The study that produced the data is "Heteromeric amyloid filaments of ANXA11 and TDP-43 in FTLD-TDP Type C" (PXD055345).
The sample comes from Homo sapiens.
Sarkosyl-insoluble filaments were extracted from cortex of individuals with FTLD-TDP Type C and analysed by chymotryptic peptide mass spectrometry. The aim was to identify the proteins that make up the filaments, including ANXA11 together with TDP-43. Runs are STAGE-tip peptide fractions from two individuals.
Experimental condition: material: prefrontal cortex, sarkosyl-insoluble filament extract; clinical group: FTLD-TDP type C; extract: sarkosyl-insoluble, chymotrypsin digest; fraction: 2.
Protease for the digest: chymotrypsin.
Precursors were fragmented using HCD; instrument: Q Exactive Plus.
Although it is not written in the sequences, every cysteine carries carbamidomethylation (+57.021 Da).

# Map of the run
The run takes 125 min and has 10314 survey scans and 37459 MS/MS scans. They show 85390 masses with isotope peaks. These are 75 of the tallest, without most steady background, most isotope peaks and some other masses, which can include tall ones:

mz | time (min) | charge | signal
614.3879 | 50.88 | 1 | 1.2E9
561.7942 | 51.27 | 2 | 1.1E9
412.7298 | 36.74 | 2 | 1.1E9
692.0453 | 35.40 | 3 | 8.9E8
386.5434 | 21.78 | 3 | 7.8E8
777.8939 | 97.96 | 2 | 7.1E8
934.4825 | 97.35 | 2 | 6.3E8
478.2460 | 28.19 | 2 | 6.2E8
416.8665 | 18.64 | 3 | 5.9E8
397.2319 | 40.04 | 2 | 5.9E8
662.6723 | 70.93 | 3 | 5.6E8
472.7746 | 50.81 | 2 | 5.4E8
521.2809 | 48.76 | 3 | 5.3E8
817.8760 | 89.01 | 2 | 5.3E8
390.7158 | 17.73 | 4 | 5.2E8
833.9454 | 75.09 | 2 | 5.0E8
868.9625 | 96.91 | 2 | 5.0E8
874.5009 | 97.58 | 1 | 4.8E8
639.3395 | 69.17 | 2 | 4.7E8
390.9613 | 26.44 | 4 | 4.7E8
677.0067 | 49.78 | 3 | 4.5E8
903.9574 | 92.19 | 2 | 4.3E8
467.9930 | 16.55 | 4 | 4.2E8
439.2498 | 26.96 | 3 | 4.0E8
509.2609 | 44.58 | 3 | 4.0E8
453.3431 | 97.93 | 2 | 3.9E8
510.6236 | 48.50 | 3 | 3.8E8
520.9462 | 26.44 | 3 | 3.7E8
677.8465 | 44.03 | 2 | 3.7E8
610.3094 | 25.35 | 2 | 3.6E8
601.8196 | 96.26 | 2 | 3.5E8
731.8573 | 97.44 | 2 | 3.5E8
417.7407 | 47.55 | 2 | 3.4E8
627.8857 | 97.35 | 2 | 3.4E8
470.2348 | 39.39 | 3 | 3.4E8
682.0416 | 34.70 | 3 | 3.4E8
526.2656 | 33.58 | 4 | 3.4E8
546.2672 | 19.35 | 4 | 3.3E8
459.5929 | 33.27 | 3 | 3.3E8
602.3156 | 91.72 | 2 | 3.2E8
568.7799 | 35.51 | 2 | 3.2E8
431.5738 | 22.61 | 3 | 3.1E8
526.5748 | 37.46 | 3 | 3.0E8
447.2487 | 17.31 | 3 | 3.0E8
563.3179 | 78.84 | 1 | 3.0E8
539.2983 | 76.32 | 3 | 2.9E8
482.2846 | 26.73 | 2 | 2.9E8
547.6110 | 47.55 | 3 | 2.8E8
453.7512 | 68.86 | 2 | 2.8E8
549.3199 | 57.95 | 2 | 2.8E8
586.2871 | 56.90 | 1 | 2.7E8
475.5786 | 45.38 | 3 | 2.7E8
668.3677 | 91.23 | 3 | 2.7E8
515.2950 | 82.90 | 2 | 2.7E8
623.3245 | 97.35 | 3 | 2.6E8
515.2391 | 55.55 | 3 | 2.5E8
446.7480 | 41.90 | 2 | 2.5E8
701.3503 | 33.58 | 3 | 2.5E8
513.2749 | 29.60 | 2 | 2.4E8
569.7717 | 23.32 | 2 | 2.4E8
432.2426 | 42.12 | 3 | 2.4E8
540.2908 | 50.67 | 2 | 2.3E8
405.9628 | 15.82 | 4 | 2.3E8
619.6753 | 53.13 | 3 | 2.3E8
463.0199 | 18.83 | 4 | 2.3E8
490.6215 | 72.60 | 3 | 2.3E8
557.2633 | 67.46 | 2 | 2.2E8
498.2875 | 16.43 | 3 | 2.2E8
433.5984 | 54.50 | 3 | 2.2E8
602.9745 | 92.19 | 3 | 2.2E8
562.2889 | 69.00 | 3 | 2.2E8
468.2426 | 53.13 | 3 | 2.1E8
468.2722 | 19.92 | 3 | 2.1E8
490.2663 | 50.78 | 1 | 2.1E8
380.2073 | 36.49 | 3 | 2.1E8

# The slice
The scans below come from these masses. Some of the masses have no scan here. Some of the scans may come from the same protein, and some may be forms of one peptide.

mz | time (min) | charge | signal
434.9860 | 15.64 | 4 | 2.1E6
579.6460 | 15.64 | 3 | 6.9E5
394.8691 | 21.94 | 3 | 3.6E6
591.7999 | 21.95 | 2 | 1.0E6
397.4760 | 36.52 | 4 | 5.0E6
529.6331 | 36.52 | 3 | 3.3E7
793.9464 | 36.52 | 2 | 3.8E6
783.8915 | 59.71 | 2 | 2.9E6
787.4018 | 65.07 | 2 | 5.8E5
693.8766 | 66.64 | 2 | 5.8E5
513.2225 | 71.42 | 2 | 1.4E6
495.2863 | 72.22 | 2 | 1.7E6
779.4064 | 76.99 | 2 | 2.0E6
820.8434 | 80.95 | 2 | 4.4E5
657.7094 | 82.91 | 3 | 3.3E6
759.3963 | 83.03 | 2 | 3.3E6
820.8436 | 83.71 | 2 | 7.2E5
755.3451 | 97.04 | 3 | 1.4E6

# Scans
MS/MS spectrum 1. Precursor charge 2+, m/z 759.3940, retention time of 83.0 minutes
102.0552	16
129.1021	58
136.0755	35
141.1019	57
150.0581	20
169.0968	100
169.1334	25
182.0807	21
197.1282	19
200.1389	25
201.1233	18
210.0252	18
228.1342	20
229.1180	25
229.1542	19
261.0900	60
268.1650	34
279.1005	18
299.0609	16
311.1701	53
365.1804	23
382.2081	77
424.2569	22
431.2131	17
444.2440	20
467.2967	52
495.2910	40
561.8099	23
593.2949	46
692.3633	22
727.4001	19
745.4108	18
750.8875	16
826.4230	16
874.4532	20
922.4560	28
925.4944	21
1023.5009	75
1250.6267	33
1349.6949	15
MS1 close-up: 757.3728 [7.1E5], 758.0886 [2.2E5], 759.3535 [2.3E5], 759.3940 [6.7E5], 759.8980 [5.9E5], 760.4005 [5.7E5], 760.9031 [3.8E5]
Shortlist:
* APVNITTEVKSVEM (prob. 0.99)
Protein: Elongation factor 1-alpha 2 (EEF1A2, Q05639)
Peaks accounted for:
- 102.0552: immonium E
- 141.1019: a2
- 150.0581: y1
- 169.0968: b2
- 169.1334: internal-PV-28
- 197.1282: internal-PV
- 200.1389: internal-NI-28
- 201.1233: internal-EV-28
- 228.1342: internal-NI
- 229.1180: internal-EV
- 261.0900: y2-18
- 268.1650: b3
- 279.1005: y2
- 311.1701: internal-PVN
- 365.1804: b4-17
- 382.2081: b4
- 424.2569: internal-PVNI
- 431.2131: internal-TTEV
- 444.2440: internal-EVKS
- 467.2967: a5
- 495.2910: b5
- 561.8099: b11-18^2
- 593.2949: y5
- 692.3633: y6
- 750.8875: precursor-17^2
- 826.4230: b8
- 922.4560: y8
- 925.4944: b9
- 1023.5009: y9
- 1250.6267: y11
- 1349.6949: y12

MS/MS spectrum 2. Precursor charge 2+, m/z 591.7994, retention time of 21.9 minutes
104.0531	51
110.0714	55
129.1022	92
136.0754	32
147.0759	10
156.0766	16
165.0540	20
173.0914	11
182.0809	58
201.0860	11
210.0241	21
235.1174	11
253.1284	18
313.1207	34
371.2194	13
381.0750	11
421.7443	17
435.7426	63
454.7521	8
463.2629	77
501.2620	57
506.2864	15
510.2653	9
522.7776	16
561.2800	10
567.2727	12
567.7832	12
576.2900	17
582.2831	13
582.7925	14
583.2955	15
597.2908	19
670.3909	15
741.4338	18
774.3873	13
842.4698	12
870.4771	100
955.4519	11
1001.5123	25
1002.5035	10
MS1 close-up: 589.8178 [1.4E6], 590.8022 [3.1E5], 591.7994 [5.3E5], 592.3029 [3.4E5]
Shortlist:
* AGVKRSAAEMY (prob. 0.99)
Protein: Heterogeneous nuclear ribonucleoproteins C1/C2 (HNRNPC, P07910) (or a close relative)
Peaks accounted for:
- 104.0531: immonium M
- 136.0754: immonium Y
- 173.0914: internal-AE-28
- 182.0809: y1
- 201.0860: internal-AE
- 313.1207: y2
- 371.2194: b8^2
- 435.7426: b9^2
- 501.2620: b10^2
- 582.7925: precursor-18^2
- 583.2955: precursor-18^2 M+1
- 670.3909: b7
- 741.4338: b8
- 870.4771: b9
- 955.4519: y8
- 1001.5123: b10

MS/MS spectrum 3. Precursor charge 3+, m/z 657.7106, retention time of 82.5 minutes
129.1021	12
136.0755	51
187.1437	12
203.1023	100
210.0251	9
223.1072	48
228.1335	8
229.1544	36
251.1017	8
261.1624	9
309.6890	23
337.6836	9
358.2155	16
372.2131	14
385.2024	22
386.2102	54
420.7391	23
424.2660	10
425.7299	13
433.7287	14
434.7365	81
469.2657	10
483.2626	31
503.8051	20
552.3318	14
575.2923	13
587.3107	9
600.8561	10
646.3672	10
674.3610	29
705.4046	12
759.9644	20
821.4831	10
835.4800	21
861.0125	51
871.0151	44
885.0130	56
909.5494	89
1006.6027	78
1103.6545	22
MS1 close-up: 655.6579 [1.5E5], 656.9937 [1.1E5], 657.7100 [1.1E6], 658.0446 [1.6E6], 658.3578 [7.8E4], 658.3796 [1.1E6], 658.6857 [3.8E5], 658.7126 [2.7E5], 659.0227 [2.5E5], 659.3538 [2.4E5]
Shortlist:
* SYPARVPPPPPIARAVVPS (prob. 0.99)
Protein: Heterogeneous nuclear ribonucleoproteins C1/C2 (HNRNPC, P07910)
Peaks accounted for:
- 136.0755: immonium Y
- 203.1023: y2
- 223.1072: a2
- 251.1017: b2
- 337.6836: b6^2
- 386.2102: b7^2
- 424.2660: internal-PARV
- 425.7299: b8-18^2
- 434.7365: b8^2
- 483.2626: b9^2
- 503.8051: y10^2
- 552.3318: y11^2
- 575.2923: b5
- 600.8561: y12^2
- 646.3672: a6
- 674.3610: b6
- 835.4800: b16^2
- 861.0125: y17^2
- 885.0130: b17^2
- 909.5494: y9
- 1006.6027: y10
- 1103.6545: y11

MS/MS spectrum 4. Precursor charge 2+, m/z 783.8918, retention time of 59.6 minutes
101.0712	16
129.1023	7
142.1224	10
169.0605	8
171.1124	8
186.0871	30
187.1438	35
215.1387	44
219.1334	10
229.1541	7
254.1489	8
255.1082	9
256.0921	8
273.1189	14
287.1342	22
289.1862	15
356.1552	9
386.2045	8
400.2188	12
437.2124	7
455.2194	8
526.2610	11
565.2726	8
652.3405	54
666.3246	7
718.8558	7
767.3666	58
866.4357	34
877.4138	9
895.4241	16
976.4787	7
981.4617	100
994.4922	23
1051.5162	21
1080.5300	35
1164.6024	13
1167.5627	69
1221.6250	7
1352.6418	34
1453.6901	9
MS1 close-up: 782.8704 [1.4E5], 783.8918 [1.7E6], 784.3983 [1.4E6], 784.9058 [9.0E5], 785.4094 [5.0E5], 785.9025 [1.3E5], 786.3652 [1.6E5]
Shortlist:
* ITGQSVDVDGGRSLY (prob. 0.99)
Protein: Peroxisomal trans-2-enoyl-CoA reductase (PECR, Q9BY49)
Peaks accounted for:
- 101.0712: immonium Q
- 186.0871: internal-GQ
- 187.1438: a2
- 215.1387: b2
- 254.1489: b3-18
- 255.1082: internal-GQS-18
- 273.1189: internal-GQS
- 287.1342: internal-TGQ
- 400.2188: b4
- 652.3405: y6
- 767.3666: y7
- 866.4357: y8
- 981.4617: y9
- 1080.5300: y10
- 1167.5627: y11
- 1352.6418: y13
- 1453.6901: y14
Apparently also in the isolation window: EAVHQTTQVGLGQSL (2+), giving y2 219.1334, b4 437.2124, b5 565.2726, b8 895.4241, b9 994.4922, b10 1051.5162, b11 1164.6024, b12 1221.6250

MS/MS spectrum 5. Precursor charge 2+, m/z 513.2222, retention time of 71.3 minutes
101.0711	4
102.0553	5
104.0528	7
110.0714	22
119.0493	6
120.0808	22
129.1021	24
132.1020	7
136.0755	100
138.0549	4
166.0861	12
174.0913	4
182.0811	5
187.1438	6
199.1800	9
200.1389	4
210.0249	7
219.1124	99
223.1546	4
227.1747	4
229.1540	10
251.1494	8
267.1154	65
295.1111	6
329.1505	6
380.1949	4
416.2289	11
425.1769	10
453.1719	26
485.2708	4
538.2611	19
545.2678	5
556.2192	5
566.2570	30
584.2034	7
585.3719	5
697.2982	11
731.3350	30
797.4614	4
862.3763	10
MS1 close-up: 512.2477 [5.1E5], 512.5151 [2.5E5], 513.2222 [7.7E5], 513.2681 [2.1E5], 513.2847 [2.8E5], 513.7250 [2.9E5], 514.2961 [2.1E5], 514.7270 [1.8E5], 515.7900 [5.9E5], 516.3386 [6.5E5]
Shortlist:
* YMGEEHLF (prob. 0.90)
Protein: Heat shock protein 105 kDa (HSPH1, Q92598)
Peaks accounted for:
- 102.0553: immonium E
- 104.0528: immonium M
- 110.0714: immonium H
- 120.0808: immonium F
- 136.0755: immonium Y
- 166.0861: y1
- 223.1546: internal-HL-28
- 251.1494: internal-HL
- 267.1154: a2
- 295.1111: b2
- 380.1949: internal-EHL
- 416.2289: y3
- 453.1719: internal-GEEH
- 545.2678: y4
- 731.3350: y6
- 862.3763: y7

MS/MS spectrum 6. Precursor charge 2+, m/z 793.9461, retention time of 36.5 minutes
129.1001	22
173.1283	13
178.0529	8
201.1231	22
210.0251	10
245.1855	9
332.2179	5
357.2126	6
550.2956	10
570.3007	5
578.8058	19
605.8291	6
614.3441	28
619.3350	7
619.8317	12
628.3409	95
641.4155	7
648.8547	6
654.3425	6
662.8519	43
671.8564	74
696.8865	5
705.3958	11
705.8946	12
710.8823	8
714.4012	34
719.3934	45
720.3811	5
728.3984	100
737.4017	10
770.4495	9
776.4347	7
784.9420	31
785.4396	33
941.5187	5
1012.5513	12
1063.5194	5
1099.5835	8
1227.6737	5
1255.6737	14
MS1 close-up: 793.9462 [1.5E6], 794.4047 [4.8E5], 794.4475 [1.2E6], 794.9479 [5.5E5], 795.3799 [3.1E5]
Shortlist:
* KVERKEGNASGVSLL (prob. 0.99)
Protein: Elongation factor 1-alpha 2 (EEF1A2, Q05639)
Peaks accounted for:
- 173.1283: internal-SL-28
- 201.1231: internal-SL
- 245.1855: y2
- 332.2179: y3
- 357.2126: b3
- 550.2956: b10^2
- 578.8058: b11^2
- 619.3350: b12-18^2
- 619.8317: b12-17^2
- 628.3409: b12^2
- 662.8519: b13-18^2
- 671.8564: b13^2
- 719.3934: b14-18^2
- 728.3984: b14^2
- 770.4495: b6
- 784.9420: precursor-18^2
- 785.4396: precursor-17^2
- 941.5187: b8
- 1012.5513: b9
- 1099.5835: b10
- 1227.6737: a12
- 1255.6737: b12

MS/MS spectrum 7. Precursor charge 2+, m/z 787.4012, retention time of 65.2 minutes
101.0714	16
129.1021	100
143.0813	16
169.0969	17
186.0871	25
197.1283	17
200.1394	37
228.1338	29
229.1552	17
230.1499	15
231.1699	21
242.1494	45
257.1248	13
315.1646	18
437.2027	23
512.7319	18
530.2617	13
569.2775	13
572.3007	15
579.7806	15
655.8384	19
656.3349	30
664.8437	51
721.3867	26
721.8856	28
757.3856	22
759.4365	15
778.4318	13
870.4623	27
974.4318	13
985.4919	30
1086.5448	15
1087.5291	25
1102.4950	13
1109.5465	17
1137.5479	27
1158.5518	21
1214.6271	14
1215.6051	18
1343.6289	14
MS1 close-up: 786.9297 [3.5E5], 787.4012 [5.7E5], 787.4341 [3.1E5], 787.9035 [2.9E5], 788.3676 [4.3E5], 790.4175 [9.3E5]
Shortlist:
* AAVAGEDGRM(ox)IAGQVL (prob. 0.85)
Protein: Heterogeneous nuclear ribonucleoproteins C1/C2 (HNRNPC, P07910)
Peaks accounted for:
- 101.0714: immonium Q
- 143.0813: b2
- 231.1699: y2
- 242.1494: b3
- 579.7806: b12^2
- 974.4318: b10
- 1158.5518: b12
- 1343.6289: b14

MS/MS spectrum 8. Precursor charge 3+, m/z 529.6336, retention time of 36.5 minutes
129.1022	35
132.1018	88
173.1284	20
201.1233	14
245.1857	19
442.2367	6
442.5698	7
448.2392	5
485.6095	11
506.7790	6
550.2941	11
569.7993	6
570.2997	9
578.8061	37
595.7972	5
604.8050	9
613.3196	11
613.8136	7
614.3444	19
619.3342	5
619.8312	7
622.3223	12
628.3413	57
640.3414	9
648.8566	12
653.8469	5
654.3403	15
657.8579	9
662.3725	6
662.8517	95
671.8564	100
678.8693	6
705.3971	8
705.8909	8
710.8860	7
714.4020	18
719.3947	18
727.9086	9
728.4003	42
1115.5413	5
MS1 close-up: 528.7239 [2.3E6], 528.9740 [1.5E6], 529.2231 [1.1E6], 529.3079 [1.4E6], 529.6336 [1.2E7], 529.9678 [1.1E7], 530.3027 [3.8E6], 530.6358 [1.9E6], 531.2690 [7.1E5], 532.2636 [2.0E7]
Same neutral mass as scan 6, in a different charge state and at about the same time. The peaks in common include that scan's b10^2, b11^2, b12^2, b13^2, b14^2 and y2.
Shortlist:
* KVERKEGNASGVSLL (prob. 0.90)
Protein: Elongation factor 1-alpha 2 (EEF1A2, Q05639)
Peaks accounted for:
- 132.1018: y1
- 173.1284: internal-SL-28
- 201.1233: internal-SL
- 245.1857: y2
- 506.7790: b9^2
- 550.2941: b10^2
- 569.7993: b11-18^2
- 578.8061: b11^2
- 619.3342: b12-18^2
- 619.8312: b12-17^2
- 628.3413: b12^2
- 662.8517: b13-18^2
- 671.8564: b13^2
- 719.3947: b14-18^2
- 728.4003: b14^2

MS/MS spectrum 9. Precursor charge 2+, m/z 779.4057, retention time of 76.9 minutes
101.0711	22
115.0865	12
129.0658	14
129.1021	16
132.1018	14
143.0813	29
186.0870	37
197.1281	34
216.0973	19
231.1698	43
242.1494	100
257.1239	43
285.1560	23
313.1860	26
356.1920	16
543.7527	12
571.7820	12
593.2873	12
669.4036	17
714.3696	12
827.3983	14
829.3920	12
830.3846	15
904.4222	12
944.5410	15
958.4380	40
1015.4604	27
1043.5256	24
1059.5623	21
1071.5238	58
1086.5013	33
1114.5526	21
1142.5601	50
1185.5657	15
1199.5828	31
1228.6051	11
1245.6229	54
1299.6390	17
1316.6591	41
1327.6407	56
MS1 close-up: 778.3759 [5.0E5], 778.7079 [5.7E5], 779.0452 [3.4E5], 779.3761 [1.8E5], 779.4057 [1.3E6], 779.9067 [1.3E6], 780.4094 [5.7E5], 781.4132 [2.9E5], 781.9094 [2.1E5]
Compared with scan 7, the neutral mass is about 15.99 Da lighter. Shared peaks include scan 7's b2, b3 and y2. Moved by the same mass, divided by the ion's charge: that scan's b10 to 958.4380, b12 to 1142.5601, b12^2 to 571.7820, b14 to 1327.6407.
Shortlist:
* AAVAGEDGRMIAGQVL (prob. 0.99)
Protein: Heterogeneous nuclear ribonucleoproteins C1/C2 (HNRNPC, P07910)
Peaks accounted for:
- 101.0711: immonium Q
- 115.0865: a2
- 129.0658: internal-AG
- 132.1018: y1
- 143.0813: b2
- 186.0870: internal-GQ
- 231.1698: y2
- 242.1494: b3
- 257.1239: internal-AGQ
- 285.1560: internal-GQV
- 313.1860: b4
- 356.1920: internal-AGQV
- 571.7820: b12^2
- 827.3983: b9
- 944.5410: y9
- 958.4380: b10
- 1043.5256: a11
- 1059.5623: y10
- 1071.5238: b11
- 1142.5601: b12
- 1199.5828: b13
- 1228.6051: y12-17
- 1245.6229: y12
- 1299.6390: y13-17
- 1316.6591: y13
- 1327.6407: b14

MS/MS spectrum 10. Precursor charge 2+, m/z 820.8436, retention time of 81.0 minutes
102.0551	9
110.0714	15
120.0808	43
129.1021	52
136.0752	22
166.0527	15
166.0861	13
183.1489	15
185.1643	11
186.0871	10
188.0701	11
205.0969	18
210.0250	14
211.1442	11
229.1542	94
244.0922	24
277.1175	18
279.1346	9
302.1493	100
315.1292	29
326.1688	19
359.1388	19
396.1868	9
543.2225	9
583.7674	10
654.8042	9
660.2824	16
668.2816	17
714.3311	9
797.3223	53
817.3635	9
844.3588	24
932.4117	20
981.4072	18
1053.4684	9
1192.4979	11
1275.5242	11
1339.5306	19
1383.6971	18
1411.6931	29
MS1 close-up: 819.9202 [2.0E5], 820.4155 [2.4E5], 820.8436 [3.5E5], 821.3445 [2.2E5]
Shortlist:
* HGDNMLEPSPNM(ox)PW (prob. 0.90)
Protein: Elongation factor 1-alpha 2 (EEF1A2, Q05639)
Peaks accounted for:
- 102.0551: immonium E
- 110.0714: immonium H
- 205.0969: y1
- 302.1493: y2
- 359.1388: internal-PNM(ox)
- 396.1868: internal-PSPN
- 543.2225: internal-PSPNM(ox)
- 660.2824: y5
- 668.2816: b6
- 797.3223: b7
- 844.3588: y7
- 981.4072: b9
- 1192.4979: b11
- 1339.5306: b12

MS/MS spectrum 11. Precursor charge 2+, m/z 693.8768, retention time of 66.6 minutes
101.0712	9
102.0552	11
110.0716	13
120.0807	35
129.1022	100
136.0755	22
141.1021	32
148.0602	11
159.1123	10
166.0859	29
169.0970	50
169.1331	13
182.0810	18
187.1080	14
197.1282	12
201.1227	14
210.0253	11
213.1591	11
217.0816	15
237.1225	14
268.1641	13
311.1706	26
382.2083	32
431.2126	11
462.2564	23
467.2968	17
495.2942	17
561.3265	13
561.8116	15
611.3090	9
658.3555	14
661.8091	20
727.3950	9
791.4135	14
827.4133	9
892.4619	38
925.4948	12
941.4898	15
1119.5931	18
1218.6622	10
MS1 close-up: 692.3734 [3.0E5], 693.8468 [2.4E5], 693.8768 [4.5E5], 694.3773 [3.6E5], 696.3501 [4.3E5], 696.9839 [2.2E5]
Relative to scan 1, this peptide measures about 131.03 Da lighter. Recurring here: that scan's b2, b3, b4, b5 and b9. Moved by the same mass: scan 1's y2 to 148.0602 (y1 here), y5 to 462.2564 (y4 here), y6 to 561.3265 (y5 here), y8 to 791.4135 (y7 here), y9 to 892.4619 (y8 here).
Shortlist:
* APVNITTEVKSVE (prob. 0.99)
Protein: Elongation factor 1-alpha 2 (EEF1A2, Q05639)
Peaks accounted for:
- 102.0552: immonium E
- 141.1021: a2
- 148.0602: y1
- 159.1123: internal-SV-28
- 169.0970: b2
- 169.1331: internal-PV-28
- 187.1080: internal-SV
- 197.1282: internal-PV
- 268.1641: b3
- 311.1706: internal-PVN
- 382.2083: b4
- 431.2126: internal-TTEV
- 462.2564: y4
- 467.2968: a5
- 495.2942: b5
- 561.3265: y5
- 561.8116: b11-18^2
- 658.3555: y12^2
- 791.4135: y7
- 892.4619: y8
- 925.4948: b9
- 1119.5931: y10
- 1218.6622: y11

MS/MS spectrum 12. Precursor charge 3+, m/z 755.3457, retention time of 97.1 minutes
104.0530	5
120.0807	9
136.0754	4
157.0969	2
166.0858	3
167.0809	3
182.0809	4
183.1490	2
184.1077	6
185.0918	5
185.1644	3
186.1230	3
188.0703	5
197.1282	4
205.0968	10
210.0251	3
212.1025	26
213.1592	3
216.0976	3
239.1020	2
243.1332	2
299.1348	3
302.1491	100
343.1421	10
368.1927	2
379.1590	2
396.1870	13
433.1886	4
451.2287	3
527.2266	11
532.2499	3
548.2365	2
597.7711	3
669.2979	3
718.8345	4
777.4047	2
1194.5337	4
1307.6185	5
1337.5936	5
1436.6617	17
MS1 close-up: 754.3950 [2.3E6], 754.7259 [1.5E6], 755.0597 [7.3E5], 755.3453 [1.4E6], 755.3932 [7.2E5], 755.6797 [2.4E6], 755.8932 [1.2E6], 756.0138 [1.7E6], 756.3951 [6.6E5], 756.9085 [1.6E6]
Shortlist:
* VPISGWHGDNMLEPSPNMPW (prob. 0.90)
Protein: Elongation factor 1-alpha 2 (EEF1A2, Q05639)
Peaks accounted for:
- 104.0530: immonium M
- 157.0969: internal-PS-28
- 167.0809: internal-PS-18
- 184.1077: internal-PN-28
- 185.0918: internal-PS
- 197.1282: b2
- 205.0968: y1
- 212.1025: internal-PN
- 243.1332: internal-LE
- 299.1348: internal-SPN
- 302.1491: y2
- 343.1421: internal-PNM
- 396.1870: internal-PSPN
- 433.1886: y3
- 527.2266: internal-PSPNM
- 532.2499: b10^2
- 597.7711: b11^2
- 718.8345: b13^2
- 777.4047: b7
- 1194.5337: b11
- 1307.6185: b12
- 1436.6617: b13

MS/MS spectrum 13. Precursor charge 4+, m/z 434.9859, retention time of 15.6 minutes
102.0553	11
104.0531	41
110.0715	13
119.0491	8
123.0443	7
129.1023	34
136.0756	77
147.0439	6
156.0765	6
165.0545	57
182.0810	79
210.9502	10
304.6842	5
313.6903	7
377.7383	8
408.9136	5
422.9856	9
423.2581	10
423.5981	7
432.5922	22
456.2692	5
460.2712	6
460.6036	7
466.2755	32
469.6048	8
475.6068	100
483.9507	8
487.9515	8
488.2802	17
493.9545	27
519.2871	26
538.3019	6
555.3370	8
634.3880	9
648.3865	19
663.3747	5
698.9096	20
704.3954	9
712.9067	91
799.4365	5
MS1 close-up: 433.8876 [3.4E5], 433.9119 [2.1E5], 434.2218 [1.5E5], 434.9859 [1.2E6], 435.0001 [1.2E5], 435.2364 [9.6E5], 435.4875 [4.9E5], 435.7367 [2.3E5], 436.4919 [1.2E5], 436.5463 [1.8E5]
Relative to scan 2, the neutral mass is about 554.33 Da heavier. Shared peaks include scan 2's y1. Shifted by that mass, divided by the ion's charge: scan 2's b8^2 to 648.3865 (b13^2 here), b9^2 to 712.9067 (b14^2 here).
Shortlist:
* VNRGKAGVKRSAAEMY (prob. 0.90)
Protein: Heterogeneous nuclear ribonucleoproteins C1/C2 (HNRNPC, P07910)
Peaks accounted for:
- 102.0553: immonium E
- 104.0531: immonium M
- 136.0756: immonium Y
- 182.0810: y1
- 304.6842: b6-18^2
- 313.6903: b6^2
- 408.9136: b12^3
- 432.5922: b13^3
- 456.2692: internal-NRGK
- 475.6068: b14^3
- 519.2871: b15^3
- 555.3370: b5
- 648.3865: b13^2
- 704.3954: b14-17^2
- 712.9067: b14^2

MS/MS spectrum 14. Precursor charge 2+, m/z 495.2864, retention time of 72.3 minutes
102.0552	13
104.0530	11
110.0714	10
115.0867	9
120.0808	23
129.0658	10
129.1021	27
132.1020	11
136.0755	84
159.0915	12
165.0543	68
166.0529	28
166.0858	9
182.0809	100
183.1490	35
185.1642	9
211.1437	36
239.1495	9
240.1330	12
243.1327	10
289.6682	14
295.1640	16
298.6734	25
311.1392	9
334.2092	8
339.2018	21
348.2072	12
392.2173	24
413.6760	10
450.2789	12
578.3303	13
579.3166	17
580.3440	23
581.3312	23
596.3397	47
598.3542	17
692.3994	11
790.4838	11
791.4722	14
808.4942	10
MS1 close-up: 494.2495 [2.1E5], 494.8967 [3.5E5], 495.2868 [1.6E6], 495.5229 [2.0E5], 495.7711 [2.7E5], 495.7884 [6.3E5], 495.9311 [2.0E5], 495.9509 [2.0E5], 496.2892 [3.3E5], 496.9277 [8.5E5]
Shortlist:
* QKIEVPLY (prob. 0.70)
Protein: Heat shock protein 105 kDa (HSPH1, Q92598), if the peptide is right
Peaks accounted for:
- 102.0552: immonium E
- 136.0755: immonium Y
- 182.0809: y1
- 183.1490: internal-PL-28
- 211.1437: internal-PL
- 239.1495: b2-18
- 240.1330: b2-17
- 243.1327: internal-IE
- 295.1640: y2
- 339.2018: b6-18^2
- 348.2072: b6^2
- 392.2173: y3
- 580.3440: b5-18
- 581.3312: b5-17
- 598.3542: b5
- 790.4838: b7-18
- 791.4722: b7-17
- 808.4942: b7

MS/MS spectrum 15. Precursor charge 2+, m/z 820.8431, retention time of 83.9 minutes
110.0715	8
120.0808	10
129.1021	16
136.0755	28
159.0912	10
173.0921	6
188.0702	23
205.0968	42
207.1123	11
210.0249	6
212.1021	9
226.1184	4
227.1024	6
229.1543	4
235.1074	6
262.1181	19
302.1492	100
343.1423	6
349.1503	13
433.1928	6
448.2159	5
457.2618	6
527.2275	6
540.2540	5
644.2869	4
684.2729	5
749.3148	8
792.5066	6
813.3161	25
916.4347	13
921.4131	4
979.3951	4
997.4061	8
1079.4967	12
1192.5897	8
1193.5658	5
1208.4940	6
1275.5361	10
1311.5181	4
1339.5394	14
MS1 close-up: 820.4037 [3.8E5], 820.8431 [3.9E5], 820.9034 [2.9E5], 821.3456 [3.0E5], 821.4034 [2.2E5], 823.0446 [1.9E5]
The same precursor as scan 10, but 3 min later. A modification may sit on another residue here, which would move the fragments between the two sites. Recurring here: scan 10's b12, y1 and y2.
Shortlist:
* HGDNM(ox)LEPSPNMPW (prob. 0.90)
Protein: Elongation factor 1-alpha 2 (EEF1A2, Q05639)
Peaks accounted for:
- 110.0715: immonium H
- 159.0912: immonium W
- 205.0968: y1
- 212.1021: internal-PN
- 227.1024: internal-EP
- 302.1492: y2
- 343.1423: internal-PNM
- 433.1928: y3
- 527.2275: internal-PSPNM
- 644.2869: y5
- 684.2729: b6
- 749.3148: b7-64
- 813.3161: b7
- 979.3951: b9-18
- 997.4061: b9
- 1208.4940: b11
- 1275.5361: b12-64
- 1339.5394: b12

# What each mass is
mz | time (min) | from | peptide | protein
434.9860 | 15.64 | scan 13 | VNRGKAGVKRSAAEMY | HNRNPC
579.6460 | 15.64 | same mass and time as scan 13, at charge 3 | VNRGKAGVKRSAAEMY | HNRNPC
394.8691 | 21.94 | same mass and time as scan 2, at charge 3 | AGVKRSAAEMY | HNRNPC (or a close relative)
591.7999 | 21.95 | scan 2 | AGVKRSAAEMY | HNRNPC (or a close relative)
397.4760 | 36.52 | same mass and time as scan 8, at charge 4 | KVERKEGNASGVSLL | EEF1A2
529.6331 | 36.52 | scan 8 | KVERKEGNASGVSLL | EEF1A2
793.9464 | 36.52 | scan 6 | KVERKEGNASGVSLL | EEF1A2
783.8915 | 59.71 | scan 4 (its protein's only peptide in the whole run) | ITGQSVDVDGGRSLY | PECR (rests on one peptide)
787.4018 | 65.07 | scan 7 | AAVAGEDGRM(ox)IAGQVL | HNRNPC
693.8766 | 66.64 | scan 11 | APVNITTEVKSVE | EEF1A2
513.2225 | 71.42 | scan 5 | YMGEEHLF | HSPH1
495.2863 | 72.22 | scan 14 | QKIEVPLY (uncertain) | HSPH1, if the peptide is right
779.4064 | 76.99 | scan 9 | AAVAGEDGRMIAGQVL | HNRNPC
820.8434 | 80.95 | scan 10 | HGDNMLEPSPNM(ox)PW | EEF1A2
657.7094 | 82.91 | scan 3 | SYPARVPPPPPIARAVVPS | HNRNPC
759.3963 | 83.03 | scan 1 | APVNITTEVKSVEM | EEF1A2
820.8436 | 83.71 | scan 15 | HGDNM(ox)LEPSPNMPW | EEF1A2
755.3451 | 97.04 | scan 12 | VPISGWHGDNMLEPSPNMPW | EEF1A2

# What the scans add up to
- Scans 1, 6, 8, 10, 11, 12 and 15: 5 peptides of Elongation factor 1-alpha 2 (EEF1A2, Q05639). These scans cover residues 191-210, 215-229 and 281-294 of its 463 residues.
- Scans 2, 3, 7, 9 and 13: 4 peptides of Heterogeneous nuclear ribonucleoproteins C1/C2 (HNRNPC, P07910). These scans cover residues 65-80, 90-105 and 138-156 of its 306 residues. 1 of the peptides could also come from a close relative.